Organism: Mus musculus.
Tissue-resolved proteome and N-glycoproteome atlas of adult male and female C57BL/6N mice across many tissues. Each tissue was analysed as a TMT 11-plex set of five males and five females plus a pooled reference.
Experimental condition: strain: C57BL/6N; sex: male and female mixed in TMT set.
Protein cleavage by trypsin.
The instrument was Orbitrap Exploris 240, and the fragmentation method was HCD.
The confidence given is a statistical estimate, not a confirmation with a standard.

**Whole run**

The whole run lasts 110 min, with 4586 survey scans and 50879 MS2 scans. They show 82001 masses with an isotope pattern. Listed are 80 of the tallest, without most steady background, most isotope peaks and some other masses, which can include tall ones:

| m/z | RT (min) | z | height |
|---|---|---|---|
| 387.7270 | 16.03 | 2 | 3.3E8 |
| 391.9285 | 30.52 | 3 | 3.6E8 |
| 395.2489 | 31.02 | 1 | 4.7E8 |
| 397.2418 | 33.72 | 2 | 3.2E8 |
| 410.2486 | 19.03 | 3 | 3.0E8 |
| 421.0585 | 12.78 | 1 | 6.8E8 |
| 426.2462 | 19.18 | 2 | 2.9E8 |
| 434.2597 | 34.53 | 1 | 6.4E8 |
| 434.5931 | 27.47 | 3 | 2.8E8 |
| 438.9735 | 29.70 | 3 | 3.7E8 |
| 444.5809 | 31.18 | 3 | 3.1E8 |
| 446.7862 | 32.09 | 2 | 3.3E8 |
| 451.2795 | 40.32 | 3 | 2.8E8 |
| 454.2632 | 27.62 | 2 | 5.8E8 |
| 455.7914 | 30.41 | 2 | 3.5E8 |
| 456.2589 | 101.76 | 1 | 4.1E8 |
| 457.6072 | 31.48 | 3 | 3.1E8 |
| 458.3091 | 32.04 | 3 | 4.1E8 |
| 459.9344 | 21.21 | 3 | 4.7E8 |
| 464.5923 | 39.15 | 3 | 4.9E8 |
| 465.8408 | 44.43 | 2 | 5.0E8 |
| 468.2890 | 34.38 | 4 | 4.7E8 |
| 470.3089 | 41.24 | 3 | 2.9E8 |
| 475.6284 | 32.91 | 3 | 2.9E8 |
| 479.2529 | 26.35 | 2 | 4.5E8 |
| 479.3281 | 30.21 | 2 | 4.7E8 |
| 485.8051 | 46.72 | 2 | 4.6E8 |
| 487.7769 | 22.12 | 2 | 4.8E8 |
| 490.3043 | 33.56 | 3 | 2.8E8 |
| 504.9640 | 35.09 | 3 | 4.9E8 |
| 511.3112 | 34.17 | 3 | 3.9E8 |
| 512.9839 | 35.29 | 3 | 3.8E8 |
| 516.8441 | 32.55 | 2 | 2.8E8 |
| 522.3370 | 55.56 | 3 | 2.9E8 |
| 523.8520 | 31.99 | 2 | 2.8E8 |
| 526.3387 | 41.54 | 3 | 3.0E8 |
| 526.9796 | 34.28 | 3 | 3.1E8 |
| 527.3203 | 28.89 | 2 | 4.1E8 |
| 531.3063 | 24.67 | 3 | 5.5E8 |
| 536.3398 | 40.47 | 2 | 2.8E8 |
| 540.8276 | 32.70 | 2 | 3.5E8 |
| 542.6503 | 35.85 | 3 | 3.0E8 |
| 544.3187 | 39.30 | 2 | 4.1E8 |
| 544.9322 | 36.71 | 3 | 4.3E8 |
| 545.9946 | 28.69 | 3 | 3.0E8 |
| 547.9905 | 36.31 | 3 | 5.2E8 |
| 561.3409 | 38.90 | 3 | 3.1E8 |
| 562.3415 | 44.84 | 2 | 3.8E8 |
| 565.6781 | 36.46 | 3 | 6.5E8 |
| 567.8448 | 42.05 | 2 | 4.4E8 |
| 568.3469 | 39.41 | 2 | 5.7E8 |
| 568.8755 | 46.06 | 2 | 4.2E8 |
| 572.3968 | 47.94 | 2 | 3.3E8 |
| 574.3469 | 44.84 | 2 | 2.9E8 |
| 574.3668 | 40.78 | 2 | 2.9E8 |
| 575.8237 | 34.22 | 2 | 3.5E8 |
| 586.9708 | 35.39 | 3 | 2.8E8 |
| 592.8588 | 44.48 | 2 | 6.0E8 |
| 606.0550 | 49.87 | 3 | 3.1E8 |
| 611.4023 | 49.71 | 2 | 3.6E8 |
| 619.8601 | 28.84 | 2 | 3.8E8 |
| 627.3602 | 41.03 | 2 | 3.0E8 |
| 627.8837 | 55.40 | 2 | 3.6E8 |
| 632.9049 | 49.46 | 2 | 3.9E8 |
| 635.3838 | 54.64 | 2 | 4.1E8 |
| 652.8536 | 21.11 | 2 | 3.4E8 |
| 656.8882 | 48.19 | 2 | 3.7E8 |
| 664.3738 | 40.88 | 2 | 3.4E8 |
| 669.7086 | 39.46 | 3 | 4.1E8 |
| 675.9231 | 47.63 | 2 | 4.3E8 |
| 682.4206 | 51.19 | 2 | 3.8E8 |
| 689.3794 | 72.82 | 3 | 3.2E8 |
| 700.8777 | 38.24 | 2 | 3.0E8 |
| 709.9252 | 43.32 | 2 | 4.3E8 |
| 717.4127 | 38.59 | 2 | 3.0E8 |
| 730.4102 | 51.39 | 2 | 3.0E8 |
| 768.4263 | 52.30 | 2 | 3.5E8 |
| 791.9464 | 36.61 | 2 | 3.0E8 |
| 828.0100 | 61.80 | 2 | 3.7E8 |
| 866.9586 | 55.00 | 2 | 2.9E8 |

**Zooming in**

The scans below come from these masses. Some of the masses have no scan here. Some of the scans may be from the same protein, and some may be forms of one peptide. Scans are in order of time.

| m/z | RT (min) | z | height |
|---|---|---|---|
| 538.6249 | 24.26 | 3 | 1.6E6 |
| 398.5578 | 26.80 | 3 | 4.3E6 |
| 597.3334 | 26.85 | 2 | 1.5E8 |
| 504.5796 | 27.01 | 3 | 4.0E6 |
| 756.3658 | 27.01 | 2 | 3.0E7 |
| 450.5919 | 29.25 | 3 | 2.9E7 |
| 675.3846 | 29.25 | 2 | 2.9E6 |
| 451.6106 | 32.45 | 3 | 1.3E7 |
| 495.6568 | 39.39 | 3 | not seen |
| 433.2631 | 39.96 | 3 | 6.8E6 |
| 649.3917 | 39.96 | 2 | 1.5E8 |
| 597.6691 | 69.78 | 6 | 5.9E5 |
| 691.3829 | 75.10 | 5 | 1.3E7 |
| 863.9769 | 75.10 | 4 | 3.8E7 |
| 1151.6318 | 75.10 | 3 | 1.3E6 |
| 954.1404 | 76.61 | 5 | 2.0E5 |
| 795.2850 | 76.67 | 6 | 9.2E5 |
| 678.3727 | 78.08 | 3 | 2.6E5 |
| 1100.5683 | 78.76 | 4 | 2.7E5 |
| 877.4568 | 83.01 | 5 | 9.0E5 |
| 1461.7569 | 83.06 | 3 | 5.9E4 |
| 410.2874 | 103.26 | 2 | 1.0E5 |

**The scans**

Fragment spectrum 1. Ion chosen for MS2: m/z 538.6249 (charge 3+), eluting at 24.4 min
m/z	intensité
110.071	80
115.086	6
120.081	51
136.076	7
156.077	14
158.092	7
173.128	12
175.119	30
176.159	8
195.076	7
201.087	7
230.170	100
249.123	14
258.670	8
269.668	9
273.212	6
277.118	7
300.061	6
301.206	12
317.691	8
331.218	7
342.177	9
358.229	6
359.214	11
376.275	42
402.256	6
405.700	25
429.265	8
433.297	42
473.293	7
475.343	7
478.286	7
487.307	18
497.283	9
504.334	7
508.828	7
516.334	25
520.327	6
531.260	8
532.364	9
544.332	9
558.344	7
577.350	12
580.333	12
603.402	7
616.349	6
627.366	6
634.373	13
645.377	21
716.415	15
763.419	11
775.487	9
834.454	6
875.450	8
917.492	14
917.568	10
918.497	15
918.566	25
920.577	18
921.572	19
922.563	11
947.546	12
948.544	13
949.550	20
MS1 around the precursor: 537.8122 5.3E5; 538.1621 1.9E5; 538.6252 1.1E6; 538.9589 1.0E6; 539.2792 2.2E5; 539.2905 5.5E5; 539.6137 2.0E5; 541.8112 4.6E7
Ranked matches: {"FEK[+229.1629]EAAEM[+15.9949]GK[+229.1629]": "99%"}
From: Elongation factor 1-alpha 1 (Eef1a1, P10126) (or a close relative)
Fragment matches: 120.081 imm F | 230.170 intact tag | 249.123 a2+ | 277.118 b2+ | 317.691 b3++ | 376.275 y1+ | 433.297 y2+ | 516.334 y3-CH4SO+ | 558.344 K[+229.1629]EA internal | 580.333 y3+ | 616.349 EK[+229.1629]E internal | 634.373 b3+ | 645.377 y4-CH4SO+ | 716.415 y5-CH4SO+ | 763.419 b4+ | 834.454 b5+

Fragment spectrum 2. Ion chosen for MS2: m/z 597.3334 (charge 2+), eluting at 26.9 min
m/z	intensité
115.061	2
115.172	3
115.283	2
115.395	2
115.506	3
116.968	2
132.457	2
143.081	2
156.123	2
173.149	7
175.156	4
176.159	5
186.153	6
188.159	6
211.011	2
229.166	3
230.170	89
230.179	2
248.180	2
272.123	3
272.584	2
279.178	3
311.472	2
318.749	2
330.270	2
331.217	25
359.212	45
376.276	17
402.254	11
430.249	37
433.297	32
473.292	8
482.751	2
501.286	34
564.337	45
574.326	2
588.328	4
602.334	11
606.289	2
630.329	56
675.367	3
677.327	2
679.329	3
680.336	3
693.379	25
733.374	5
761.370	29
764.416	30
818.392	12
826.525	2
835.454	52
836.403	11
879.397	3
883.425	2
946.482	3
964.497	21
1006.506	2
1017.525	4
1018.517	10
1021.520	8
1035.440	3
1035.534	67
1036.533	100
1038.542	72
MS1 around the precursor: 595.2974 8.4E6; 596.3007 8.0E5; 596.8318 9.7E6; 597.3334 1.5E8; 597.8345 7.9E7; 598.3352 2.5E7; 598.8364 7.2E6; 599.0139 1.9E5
Ranked matches: {"[+229.1629]-EAAEMGK[+229.1629]": "99%"}
From: Elongation factor 1-alpha 1 (Eef1a1, P10126) (or a close relative)
Fragment matches: 143.081 AA internal | 230.170 intact tag | 272.123 AAE internal | 331.217 a1+ | 359.212 b1+ | 376.276 y1+ | 402.254 a2+ | 430.249 b2+ | 433.297 y2+ | 473.292 a3+ | 501.286 b3+ | 564.337 y3+ | 588.328 precursor-H2O++ | 602.334 a4+ | 630.329 b4+ | 675.367 y4-H2O+ | 693.379 y4+ | 733.374 a5+ | 761.370 b5+ | 764.416 y5+ | 818.392 b6+ | 835.454 y6+

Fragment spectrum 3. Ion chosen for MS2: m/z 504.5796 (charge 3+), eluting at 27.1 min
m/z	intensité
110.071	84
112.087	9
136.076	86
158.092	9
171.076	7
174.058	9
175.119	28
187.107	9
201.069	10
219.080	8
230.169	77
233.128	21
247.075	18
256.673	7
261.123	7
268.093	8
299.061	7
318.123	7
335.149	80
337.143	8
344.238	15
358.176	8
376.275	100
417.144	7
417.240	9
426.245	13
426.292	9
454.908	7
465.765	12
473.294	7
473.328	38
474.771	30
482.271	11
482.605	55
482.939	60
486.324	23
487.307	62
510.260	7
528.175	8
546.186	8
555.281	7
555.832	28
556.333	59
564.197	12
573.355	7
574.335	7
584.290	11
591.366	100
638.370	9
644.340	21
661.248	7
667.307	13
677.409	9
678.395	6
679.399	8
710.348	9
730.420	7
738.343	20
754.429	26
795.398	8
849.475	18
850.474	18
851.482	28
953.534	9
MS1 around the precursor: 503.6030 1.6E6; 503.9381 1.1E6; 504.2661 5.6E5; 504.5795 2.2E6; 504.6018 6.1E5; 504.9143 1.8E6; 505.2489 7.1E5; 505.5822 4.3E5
Ranked matches: {"MDSTEPPYSQK[+229.1629]": "99%"}
From: Elongation factor 1-alpha 1 (Eef1a1, P10126)
Fragment matches: 136.076 imm Y | 219.080 a2+ | 230.169 intact tag | 247.075 b2+ | 358.176 PPY internal | 376.275 y1+ | 417.144 b4-H2O+ | 417.240 y5-H2O++ | 426.245 y5++ | 465.765 y6-H2O++ | 474.771 y6++ | 486.324 y2-H2O+ | 487.307 y2-NH3+ | 546.186 b5-H2O+ | 564.197 b5+ | 573.355 y3-H2O+ | 574.335 y3-NH3+ | 591.366 y3+ | 661.248 b6+ | 754.429 y4+ | 851.482 y5+

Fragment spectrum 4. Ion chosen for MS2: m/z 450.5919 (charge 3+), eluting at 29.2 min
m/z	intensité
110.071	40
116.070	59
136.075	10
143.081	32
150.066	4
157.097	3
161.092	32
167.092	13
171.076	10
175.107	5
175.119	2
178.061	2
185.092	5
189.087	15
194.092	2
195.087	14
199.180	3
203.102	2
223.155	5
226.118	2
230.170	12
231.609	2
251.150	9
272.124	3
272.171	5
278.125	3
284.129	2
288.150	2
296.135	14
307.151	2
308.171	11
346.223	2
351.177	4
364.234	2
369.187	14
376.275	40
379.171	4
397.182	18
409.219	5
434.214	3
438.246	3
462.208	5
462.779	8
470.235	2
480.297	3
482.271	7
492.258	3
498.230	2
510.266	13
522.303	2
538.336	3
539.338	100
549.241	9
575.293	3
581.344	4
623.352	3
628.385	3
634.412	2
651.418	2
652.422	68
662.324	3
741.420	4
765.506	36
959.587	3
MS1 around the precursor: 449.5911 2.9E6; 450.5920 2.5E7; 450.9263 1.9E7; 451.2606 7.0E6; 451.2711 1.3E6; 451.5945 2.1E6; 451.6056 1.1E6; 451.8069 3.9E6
Ranked matches: {"STTTGHLIYK[+229.1629]": "99%"}
From: Elongation factor 1-alpha 1 (Eef1a1, P10126) (or a close relative)
Fragment matches: 110.071 imm H | 136.075 imm Y | 161.092 a2+ | 167.092 GH-CO internal | 171.076 b2-H2O+ | 175.107 TT-CO internal | 185.092 TT-H2O internal | 189.087 b2+ | 195.087 GH internal | 203.102 TT internal | 223.155 HL-CO internal | 230.170 intact tag | 251.150 HL internal | 272.124 b3-H2O+ | 278.125 TGH-H2O internal | 284.129 b6-H2O++ | 296.135 TGH internal | 308.171 GHL internal | 364.234 HLI internal | 376.275 y1+ | 397.182 TTGH internal | 409.219 TGHL internal | 480.297 y6++ | 539.338 y2+ | 581.344 y8++ | 623.352 y9-NH3++ | 634.412 y3-H2O+ | 652.422 y3+ | 765.506 y4+ | 959.587 y6+

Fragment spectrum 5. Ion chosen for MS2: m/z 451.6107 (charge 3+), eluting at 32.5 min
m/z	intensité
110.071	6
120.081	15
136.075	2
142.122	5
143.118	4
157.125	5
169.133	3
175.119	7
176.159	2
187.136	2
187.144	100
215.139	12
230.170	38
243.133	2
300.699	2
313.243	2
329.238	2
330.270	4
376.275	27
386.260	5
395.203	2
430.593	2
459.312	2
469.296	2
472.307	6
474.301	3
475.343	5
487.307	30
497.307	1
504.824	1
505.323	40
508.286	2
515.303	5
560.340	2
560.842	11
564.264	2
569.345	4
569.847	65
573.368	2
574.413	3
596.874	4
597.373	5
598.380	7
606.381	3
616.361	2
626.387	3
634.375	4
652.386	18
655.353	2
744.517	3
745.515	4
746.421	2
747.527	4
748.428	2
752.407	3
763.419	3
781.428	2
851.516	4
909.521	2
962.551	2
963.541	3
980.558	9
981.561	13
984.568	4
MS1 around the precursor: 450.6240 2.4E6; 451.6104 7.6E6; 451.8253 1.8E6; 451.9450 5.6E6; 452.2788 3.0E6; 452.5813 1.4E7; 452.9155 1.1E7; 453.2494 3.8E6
Ranked matches: {"TIEK[+229.1629]FEK[+229.1629]": "95%"}
From: Elongation factor 1-alpha 1 (Eef1a1, P10126) (or a close relative)
Fragment matches: 120.081 imm F | 187.144 a2+ | 215.139 b2+ | 230.170 intact tag | 243.133 IE internal | 376.275 y1+ | 487.307 y2-H2O+ | 505.323 y2+ | 560.842 y5-H2O++ | 569.847 y5++ | 626.387 y6++ | 634.375 y3-H2O+ | 652.386 y3+ | 763.419 EK[+229.1629]FE internal

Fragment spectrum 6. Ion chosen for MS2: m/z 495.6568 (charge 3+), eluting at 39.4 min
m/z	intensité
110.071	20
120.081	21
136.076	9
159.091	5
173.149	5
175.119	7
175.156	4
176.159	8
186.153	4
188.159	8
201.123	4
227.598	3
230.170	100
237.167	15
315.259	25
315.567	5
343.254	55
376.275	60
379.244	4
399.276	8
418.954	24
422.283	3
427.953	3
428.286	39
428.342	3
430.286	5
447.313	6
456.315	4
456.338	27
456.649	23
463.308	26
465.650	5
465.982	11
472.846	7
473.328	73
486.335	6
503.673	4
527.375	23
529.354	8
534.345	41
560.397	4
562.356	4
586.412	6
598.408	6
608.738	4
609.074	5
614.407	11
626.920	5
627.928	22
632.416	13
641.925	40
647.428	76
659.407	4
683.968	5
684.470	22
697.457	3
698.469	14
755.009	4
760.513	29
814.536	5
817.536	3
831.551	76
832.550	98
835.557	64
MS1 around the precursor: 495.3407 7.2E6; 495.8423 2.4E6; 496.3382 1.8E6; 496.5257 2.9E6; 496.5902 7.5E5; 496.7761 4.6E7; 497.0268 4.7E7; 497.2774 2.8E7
Ranked matches: unknown

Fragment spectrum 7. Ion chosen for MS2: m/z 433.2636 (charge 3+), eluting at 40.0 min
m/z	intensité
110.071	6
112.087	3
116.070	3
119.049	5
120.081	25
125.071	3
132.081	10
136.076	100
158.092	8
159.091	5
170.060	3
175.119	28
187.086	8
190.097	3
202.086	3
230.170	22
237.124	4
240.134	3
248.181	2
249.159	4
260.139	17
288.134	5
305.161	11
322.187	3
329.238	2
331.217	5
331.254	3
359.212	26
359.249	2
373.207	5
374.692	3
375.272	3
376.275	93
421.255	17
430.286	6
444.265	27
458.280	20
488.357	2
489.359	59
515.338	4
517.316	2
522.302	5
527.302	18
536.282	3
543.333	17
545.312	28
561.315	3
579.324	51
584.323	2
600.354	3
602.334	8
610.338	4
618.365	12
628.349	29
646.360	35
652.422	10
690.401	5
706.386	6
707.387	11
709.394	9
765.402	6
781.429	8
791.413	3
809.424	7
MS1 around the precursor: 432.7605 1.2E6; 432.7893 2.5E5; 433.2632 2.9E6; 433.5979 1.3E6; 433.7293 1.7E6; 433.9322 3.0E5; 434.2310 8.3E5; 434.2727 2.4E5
Ranked matches: {"[+229.1629]-EVSTYIK[+229.1629]": "99%"}
From: Elongation factor 1-alpha 1 (Eef1a1, P10126)
Fragment matches: 136.076 imm Y | 230.170 intact tag | 331.217 a1+ | 359.212 b1+ | 359.249 y1-NH3+ | 376.275 y1+ | 430.286 a2+ | 458.280 b2+ | 489.359 y2+ | 517.316 a3+ | 527.302 b3-H2O+ | 545.312 b3+ | 618.365 a4+ | 628.349 b4-H2O+ | 646.360 b4+ | 652.422 y3+ | 781.429 a5+ | 791.413 b5-H2O+ | 809.424 b5+

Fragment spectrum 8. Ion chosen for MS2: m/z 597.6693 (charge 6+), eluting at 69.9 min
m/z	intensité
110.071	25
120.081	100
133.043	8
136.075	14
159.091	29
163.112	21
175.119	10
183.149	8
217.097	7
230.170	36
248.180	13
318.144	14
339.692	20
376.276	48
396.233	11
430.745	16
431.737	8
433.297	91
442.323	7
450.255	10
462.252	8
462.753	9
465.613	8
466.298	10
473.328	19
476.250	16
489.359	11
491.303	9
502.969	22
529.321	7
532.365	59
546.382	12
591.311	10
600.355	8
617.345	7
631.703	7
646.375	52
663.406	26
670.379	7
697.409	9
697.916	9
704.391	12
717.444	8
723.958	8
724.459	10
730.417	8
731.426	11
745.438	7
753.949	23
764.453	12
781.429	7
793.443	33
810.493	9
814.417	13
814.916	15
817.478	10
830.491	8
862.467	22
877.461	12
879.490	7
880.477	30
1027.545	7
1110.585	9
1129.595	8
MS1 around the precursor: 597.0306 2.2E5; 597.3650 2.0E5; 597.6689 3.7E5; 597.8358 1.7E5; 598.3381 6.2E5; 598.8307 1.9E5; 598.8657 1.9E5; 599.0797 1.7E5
Ranked matches: {"[+229.1629]-KDGSASGTTLLEALDC[+57.0215]ILPPTRPTDK[+229.1629]PLR": "65%", "K[+229.1629]DGSASGTTLLEALDC[+57.0215]ILPPTRPTDK[+229.1629]PLR": "10%"}
From: Elongation factor 1-alpha 1 (Eef1a1, P10126), if the peptide is right
Fragment matches (top candidate): 133.043 imm C(cam) | 175.119 y1+ | 230.170 intact tag | 502.969 y11+++ | 617.345 b4+ | 631.703 y14+++ | 745.438 y11-NH3++ | 753.949 y11++ | 810.493 y12++ | 1129.595 b10-H2O+

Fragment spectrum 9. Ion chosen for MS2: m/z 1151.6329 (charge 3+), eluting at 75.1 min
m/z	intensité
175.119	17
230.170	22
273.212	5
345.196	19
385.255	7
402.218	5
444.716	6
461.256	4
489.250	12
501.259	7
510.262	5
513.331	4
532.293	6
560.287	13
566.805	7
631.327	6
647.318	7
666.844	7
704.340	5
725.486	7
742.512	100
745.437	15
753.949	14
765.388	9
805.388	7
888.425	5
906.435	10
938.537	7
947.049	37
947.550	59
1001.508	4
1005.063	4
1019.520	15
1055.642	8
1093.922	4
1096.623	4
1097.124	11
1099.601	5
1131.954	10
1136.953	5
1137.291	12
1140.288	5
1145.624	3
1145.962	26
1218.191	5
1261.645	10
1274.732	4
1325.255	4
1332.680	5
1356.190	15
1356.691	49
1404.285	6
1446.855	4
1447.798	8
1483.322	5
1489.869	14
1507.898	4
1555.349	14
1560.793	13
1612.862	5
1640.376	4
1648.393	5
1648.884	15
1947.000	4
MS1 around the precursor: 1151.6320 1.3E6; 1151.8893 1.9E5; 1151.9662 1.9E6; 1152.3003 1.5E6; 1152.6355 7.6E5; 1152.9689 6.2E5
Ranked matches: {"[+229.1629]-DGSASGTTLLEALDC[+57.0215]ILPPTRPTDK[+229.1629]PLR": "99%"}
From: Elongation factor 1-alpha 1 (Eef1a1, P10126)
Fragment matches: 175.119 y1+ | 230.170 intact tag | 345.196 b1+ | 385.255 y3+ | 402.218 b2+ | 461.256 a3+ | 489.250 b3+ | 532.293 a4+ | 560.287 b4+ | 647.318 b5+ | 704.340 b6+ | 725.486 y4-NH3+ | 742.512 y4+ | 745.437 y11-NH3++ | 753.949 y11++ | 805.388 b7+ | 888.425 b8-H2O+ | 906.435 b8+ | 938.537 y14-NH3++ | 947.049 y14++ | 947.550 y14++ M+1 | 1001.508 b9-H2O+ | 1019.520 b9+ | 1055.642 y7+ | 1096.623 y17++ | 1145.624 precursor-H2O+++ | 1145.962 precursor-NH3+++ | 1261.645 b11+ | 1332.680 b12+ | 1356.190 b24++ | 1489.869 y11-NH3+ | 1560.793 b14+ | 1947.000 b17+

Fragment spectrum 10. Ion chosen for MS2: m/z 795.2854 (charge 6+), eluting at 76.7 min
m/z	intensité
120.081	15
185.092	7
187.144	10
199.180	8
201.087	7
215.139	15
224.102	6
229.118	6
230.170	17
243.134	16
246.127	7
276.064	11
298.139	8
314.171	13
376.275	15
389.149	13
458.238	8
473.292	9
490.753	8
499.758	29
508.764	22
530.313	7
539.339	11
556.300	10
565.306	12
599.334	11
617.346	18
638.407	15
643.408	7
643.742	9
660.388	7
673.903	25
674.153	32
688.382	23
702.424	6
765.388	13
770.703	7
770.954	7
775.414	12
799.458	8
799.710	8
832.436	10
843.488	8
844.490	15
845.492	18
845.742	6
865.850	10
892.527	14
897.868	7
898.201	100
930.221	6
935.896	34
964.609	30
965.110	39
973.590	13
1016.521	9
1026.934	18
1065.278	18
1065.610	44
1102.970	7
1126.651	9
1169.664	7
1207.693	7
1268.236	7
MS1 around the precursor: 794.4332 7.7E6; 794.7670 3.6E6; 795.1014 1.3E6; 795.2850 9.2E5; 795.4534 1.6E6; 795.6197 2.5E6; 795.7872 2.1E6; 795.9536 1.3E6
Ranked matches: {"K[+229.1629]DGSASGTTLLEALDC[+57.0215]ILPPTRPTDK[+229.1629]PLRLPLQDVYK[+229.1629]": "75%", "[+229.1629]-KDGSASGTTLLEALDC[+57.0215]ILPPTRPTDK[+229.1629]PLRLPLQDVYK[+229.1629]": "25%"}
From: Elongation factor 1-alpha 1 (Eef1a1, P10126)
Fragment matches (top candidate): 187.144 TL-CO internal | 201.087 EA internal | 215.139 TL internal | 229.118 LD internal | 230.170 intact tag | 243.134 LE internal | 276.064 DC[+57.0215] internal | 314.171 LEA internal | 376.275 y1+ | 389.149 LDC[+57.0215] internal | 458.238 b8-H2O++ | 473.292 b2+ | 508.764 b9-H2O++ | 530.313 b3+ | 539.339 y2+ | 565.306 b10-H2O++ | 599.334 b4-H2O+ | 617.346 b4+ | 638.407 y3+ | 643.408 y12+++ | 643.742 y12+++ M+1 | 660.388 a5+ | 688.382 b5+ | 775.414 b6+ | 832.436 b7+ | 865.850 y18+++ | 898.201 y19+++ | 935.896 y20+++ | 964.609 y12++ | 965.110 y12++ M+1 | 973.590 y21+++ | 1016.521 b9-H2O+ | 1026.934 y22+++ | 1065.278 y23+++ | 1065.610 y23+++ M+1 | 1102.970 y24+++ | 1126.651 y25+++ | 1169.664 y26+++

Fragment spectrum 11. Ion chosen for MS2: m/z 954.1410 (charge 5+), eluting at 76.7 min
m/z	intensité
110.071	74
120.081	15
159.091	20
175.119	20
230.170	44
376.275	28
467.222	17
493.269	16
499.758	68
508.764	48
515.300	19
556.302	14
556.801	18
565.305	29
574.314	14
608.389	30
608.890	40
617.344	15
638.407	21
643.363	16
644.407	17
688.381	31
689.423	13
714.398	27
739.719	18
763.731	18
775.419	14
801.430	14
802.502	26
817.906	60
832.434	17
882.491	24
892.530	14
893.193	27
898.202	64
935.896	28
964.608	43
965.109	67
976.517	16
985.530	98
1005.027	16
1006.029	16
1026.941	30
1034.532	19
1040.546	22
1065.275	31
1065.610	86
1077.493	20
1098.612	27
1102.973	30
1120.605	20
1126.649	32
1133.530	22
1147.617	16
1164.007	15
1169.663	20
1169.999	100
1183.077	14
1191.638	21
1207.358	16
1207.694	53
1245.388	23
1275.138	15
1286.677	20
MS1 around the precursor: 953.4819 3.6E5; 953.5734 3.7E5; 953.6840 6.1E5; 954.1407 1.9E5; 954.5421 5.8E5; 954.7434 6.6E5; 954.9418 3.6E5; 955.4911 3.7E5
Ranked matches: {"K[+229.1629]DGSASGTTLLEALDC[+57.0215]ILPPTRPTDK[+229.1629]PLRLPLQDVYK[+229.1629]": "90%"}
From: Elongation factor 1-alpha 1 (Eef1a1, P10126)
Fragment matches: 230.170 intact tag | 376.275 y1+ | 508.764 b9-H2O++ | 565.305 b10-H2O++ | 574.314 b10++ | 617.344 b4+ | 638.407 y3+ | 688.381 b5+ | 775.419 b6+ | 832.434 b7+ | 898.202 y19+++ | 935.896 y20+++ | 964.608 y12++ | 965.109 y12++ M+1 | 1026.941 y22+++ | 1034.532 b9+ | 1065.275 y23+++ | 1065.610 y23+++ M+1 | 1102.973 y24+++ | 1126.649 y25+++ | 1147.617 b10+ | 1169.663 y26+++ | 1207.358 y27+++ | 1207.694 y27+++ M+1

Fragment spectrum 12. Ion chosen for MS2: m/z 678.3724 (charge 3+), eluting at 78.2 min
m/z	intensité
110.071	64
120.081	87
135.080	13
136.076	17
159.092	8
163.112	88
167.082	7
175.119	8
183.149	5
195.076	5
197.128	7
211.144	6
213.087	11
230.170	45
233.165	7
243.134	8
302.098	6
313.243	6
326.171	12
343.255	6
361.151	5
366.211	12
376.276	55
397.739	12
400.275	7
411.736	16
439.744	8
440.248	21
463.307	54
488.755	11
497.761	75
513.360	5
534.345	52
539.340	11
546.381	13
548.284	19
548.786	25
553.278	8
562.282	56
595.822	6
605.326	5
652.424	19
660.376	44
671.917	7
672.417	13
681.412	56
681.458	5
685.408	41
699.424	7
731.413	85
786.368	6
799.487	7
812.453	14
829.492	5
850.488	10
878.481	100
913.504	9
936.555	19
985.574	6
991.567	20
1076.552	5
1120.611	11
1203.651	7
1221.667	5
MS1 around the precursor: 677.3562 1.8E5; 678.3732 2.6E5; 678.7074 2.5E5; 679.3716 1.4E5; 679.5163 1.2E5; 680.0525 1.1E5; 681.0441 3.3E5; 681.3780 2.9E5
Ranked matches: {"[+229.1629]-LTSEAFIETMFASK[+229.1629]": "99%"}
From: Xaa-Pro aminopeptidase 3 (Xpnpep3, B7ZMP1)
Fragment matches: 120.081 imm F | 230.170 intact tag | 243.134 IE internal | 343.255 b1+ | 376.276 y1+ | 463.307 y2+ | 534.345 y3+ | 660.376 b4+ | 681.412 y4+ | 731.413 b5+ | 812.453 y5+ | 850.488 a6+ | 878.481 b6+ | 913.504 y6+ | 991.567 b7+ | 1120.611 b8+ | 1203.651 b9-H2O+

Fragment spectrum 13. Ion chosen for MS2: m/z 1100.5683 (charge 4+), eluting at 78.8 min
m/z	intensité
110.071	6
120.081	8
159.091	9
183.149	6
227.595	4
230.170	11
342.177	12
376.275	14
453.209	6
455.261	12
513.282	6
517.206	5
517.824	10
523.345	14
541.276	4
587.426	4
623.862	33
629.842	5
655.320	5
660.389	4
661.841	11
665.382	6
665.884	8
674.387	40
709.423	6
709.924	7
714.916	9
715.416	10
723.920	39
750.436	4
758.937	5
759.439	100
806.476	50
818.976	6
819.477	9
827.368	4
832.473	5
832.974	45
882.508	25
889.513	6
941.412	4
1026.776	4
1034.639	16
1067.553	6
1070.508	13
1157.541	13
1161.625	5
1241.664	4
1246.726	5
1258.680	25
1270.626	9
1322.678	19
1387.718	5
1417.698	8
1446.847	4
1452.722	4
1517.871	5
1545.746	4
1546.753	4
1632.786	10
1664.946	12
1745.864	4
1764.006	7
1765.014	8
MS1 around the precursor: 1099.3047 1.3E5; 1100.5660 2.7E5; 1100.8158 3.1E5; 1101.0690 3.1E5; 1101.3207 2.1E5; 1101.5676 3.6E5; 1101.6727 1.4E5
Ranked matches: {"[+229.1629]-K[+229.1629]IGYNPDTVAFVPISGWNGDNMLEPSANM[+15.9949]PWFK[+229.1629]": "90%"}
From: Elongation factor 1-alpha 1 (Eef1a1, P10126)
Fragment matches: 120.081 imm F | 159.091 imm W | 230.170 intact tag | 376.275 y1+ | 517.206 PSANM[+15.9949] internal | 517.824 b5++ | 523.345 y2+ | 541.276 PISGW internal | 587.426 b1+ | 623.862 b7++ | 629.842 y9-CH4SO++ | 655.320 PISGWN internal | 661.841 y9++ | 665.382 b8-H2O++ | 665.884 b8-H2O++ M+1 | 674.387 b8++ | 709.423 y3+ | 714.916 b9-H2O++ | 715.416 b9-H2O++ M+1 | 723.920 b9++ | 750.436 b10-H2O++ | 759.439 b10++ | 806.476 y4+ | 832.974 b11++ | 882.508 b12++ | 889.513 y5-CH4SO+ | 1034.639 b5+ | 1067.553 y6+ | 1161.625 y8-CH4SO+ | 1246.726 b7+ | 1258.680 y9-CH4SO+ | 1322.678 y9+ | 1387.718 y10-CH4SO+ | 1446.847 b9+ | 1517.871 b10+ | 1664.946 b11+ | 1764.006 b12+ | 1765.014 b12+ M+1

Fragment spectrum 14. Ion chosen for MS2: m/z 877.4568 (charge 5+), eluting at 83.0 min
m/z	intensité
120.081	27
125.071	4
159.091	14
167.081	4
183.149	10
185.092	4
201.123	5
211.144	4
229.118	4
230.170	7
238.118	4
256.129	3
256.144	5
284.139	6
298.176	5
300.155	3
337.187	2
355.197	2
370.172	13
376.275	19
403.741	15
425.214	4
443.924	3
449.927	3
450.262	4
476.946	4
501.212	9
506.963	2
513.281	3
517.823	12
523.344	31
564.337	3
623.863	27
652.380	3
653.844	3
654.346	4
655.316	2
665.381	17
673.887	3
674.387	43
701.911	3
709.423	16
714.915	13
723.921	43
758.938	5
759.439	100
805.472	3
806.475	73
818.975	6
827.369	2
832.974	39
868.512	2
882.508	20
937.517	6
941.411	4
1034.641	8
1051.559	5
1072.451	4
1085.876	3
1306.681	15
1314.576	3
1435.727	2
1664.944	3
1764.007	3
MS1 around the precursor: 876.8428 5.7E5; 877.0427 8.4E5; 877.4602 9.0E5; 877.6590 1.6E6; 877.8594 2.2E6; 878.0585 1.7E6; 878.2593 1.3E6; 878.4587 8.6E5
Against scan 13, this peptide measures about 16.00 Da lighter. Recurring here: scan 13's b11+, b11++, b12+, b12++, y1+, y2+, y3+ and y4+. Moved by the same mass, divided by the ion's charge: that scan's y6+ to 1051.559, y9+ to 1306.681, y9++ to 653.844.
Ranked matches: {"[+229.1629]-K[+229.1629]IGYNPDTVAFVPISGWNGDNMLEPSANMPWFK[+229.1629]": "90%"}
From: Elongation factor 1-alpha 1 (Eef1a1, P10126)
Fragment matches: 120.081 imm F | 159.091 imm W | 167.081 PS-H2O internal | 183.149 PI-CO internal | 185.092 PS internal | 201.123 TV internal | 211.144 PI internal | 230.170 intact tag | 238.118 PSA-H2O internal | 256.129 PSA internal | 256.144 PW-CO internal | 284.139 PW internal | 298.176 PIS internal | 355.197 PISG internal | 370.172 PSAN internal | 376.275 y1+ | 403.741 y4++ | 501.212 PSANM internal | 517.823 b5++ | 523.344 y2+ | 623.863 b7++ | 653.844 y9++ | 654.346 y9++ M+1 | 655.316 PISGWN internal | 665.381 b8-H2O++ | 674.387 b8++ | 709.423 y3+ | 714.915 b9-H2O++ | 723.921 b9++ | 759.439 b10++ | 806.475 y4+ | 832.974 b11++ | 882.508 b12++ | 937.517 y5+ | 1034.641 b5+ | 1051.559 y6+ | 1306.681 y9+ | 1435.727 y10+ | 1664.944 b11+ | 1764.007 b12+

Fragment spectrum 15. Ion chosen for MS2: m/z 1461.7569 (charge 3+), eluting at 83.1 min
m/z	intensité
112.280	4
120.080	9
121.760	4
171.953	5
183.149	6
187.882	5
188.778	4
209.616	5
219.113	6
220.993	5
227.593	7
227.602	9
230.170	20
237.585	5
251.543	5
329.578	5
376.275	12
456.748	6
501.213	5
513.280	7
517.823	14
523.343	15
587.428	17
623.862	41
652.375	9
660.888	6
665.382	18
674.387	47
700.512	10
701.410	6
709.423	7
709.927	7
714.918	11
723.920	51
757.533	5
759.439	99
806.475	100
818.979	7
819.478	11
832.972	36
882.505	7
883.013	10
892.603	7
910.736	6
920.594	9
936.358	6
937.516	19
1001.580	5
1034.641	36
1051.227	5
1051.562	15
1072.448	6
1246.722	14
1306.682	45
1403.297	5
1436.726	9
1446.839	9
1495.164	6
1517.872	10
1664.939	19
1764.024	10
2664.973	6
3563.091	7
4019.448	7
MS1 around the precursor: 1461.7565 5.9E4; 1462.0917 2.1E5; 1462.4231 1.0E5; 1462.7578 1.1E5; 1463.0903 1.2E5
The same neutral mass as scan 14, in a different charge state and at about the same time. Recurring here: that scan's b12++, y1+, y2+, y3+, y4+, y5+, y6+ and y9+.
Ranked matches: {"[+229.1629]-K[+229.1629]IGYNPDTVAFVPISGWNGDNMLEPSANMPWFK[+229.1629]": "99%"}
From: Elongation factor 1-alpha 1 (Eef1a1, P10126)
Fragment matches: 120.080 imm F | 219.113 AF internal | 230.170 intact tag | 376.275 y1+ | 501.213 PSANM internal | 517.823 b5++ | 523.343 y2+ | 587.428 b1+ | 623.862 b7++ | 665.382 b8-H2O++ | 674.387 b8++ | 700.512 b2+ | 709.423 y3+ | 714.918 b9-H2O++ | 723.920 b9++ | 757.533 b3+ | 759.439 b10++ | 806.475 y4+ | 832.972 b11++ | 882.505 b12++ | 883.013 b12++ M+1 | 892.603 a4+ | 920.594 b4+ | 937.516 y5+ | 1034.641 b5+ | 1051.562 y6+ | 1246.722 b7+ | 1306.682 y9+ | 1446.839 b9+ | 1517.872 b10+ | 1664.939 b11+

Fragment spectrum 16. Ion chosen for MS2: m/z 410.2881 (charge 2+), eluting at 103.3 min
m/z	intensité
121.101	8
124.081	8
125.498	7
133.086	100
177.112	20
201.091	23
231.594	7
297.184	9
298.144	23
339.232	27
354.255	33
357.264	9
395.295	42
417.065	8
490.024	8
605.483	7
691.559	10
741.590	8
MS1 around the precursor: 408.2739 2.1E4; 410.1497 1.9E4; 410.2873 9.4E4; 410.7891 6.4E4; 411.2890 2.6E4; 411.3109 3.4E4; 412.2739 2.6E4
Ranked matches: unassigned

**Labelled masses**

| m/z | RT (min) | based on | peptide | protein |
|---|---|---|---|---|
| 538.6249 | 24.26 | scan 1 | FEK[+229.1629]EAAEM[+15.9949]GK[+229.1629] | Eef1a1 (or a close relative) |
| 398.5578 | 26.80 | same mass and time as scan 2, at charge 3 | [+229.1629]-EAAEMGK[+229.1629] | Eef1a1 (or a close relative) |
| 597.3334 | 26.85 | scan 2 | [+229.1629]-EAAEMGK[+229.1629] | Eef1a1 (or a close relative) |
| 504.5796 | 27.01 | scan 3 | MDSTEPPYSQK[+229.1629] | Eef1a1 |
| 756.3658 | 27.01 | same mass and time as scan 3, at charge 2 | MDSTEPPYSQK[+229.1629] | Eef1a1 |
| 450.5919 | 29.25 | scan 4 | STTTGHLIYK[+229.1629] | Eef1a1 (or a close relative) |
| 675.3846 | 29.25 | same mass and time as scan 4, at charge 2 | STTTGHLIYK[+229.1629] | Eef1a1 (or a close relative) |
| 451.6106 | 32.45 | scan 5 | TIEK[+229.1629]FEK[+229.1629] | Eef1a1 (or a close relative) |
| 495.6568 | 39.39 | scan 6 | unknown | - |
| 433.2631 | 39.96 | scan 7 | [+229.1629]-EVSTYIK[+229.1629] | Eef1a1 |
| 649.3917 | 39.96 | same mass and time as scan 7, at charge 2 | [+229.1629]-EVSTYIK[+229.1629] | Eef1a1 |
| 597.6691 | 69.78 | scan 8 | [+229.1629]-KDGSASGTTLLEALDC[+57.0215]ILPPTRPTDK[+229.1629]PLR (uncertain) | Eef1a1, if the peptide is right |
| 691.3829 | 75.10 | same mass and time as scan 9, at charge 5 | [+229.1629]-DGSASGTTLLEALDC[+57.0215]ILPPTRPTDK[+229.1629]PLR | Eef1a1 |
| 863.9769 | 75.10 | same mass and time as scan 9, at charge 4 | [+229.1629]-DGSASGTTLLEALDC[+57.0215]ILPPTRPTDK[+229.1629]PLR | Eef1a1 |
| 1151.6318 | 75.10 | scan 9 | [+229.1629]-DGSASGTTLLEALDC[+57.0215]ILPPTRPTDK[+229.1629]PLR | Eef1a1 |
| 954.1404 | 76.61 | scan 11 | K[+229.1629]DGSASGTTLLEALDC[+57.0215]ILPPTRPTDK[+229.1629]PLRLPLQDVYK[+229.1629] | Eef1a1 |
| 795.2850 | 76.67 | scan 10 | K[+229.1629]DGSASGTTLLEALDC[+57.0215]ILPPTRPTDK[+229.1629]PLRLPLQDVYK[+229.1629] (site uncertain) | Eef1a1 |
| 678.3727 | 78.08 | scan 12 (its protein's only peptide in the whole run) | [+229.1629]-LTSEAFIETMFASK[+229.1629] | Xpnpep3 (rests on one peptide) |
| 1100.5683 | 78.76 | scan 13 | [+229.1629]-K[+229.1629]IGYNPDTVAFVPISGWNGDNMLEPSANM[+15.9949]PWFK[+229.1629] | Eef1a1 |
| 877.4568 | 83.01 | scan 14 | [+229.1629]-K[+229.1629]IGYNPDTVAFVPISGWNGDNMLEPSANMPWFK[+229.1629] | Eef1a1 |
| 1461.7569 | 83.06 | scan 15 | [+229.1629]-K[+229.1629]IGYNPDTVAFVPISGWNGDNMLEPSANMPWFK[+229.1629] | Eef1a1 |
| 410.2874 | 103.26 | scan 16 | unknown | - |

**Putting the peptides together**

- Scans 1, 2, 3, 4, 5, 7, 9, 10, 11, 13, 14 and 15: 9 peptides of Elongation factor 1-alpha 1 (Eef1a1, P10126). These scans cover residues 21-30, 38-51, 155-165, 173-212 and 219-255 of its 462 residues. 4 of the peptides could also come from a close relative. Scan 8 may belong here too.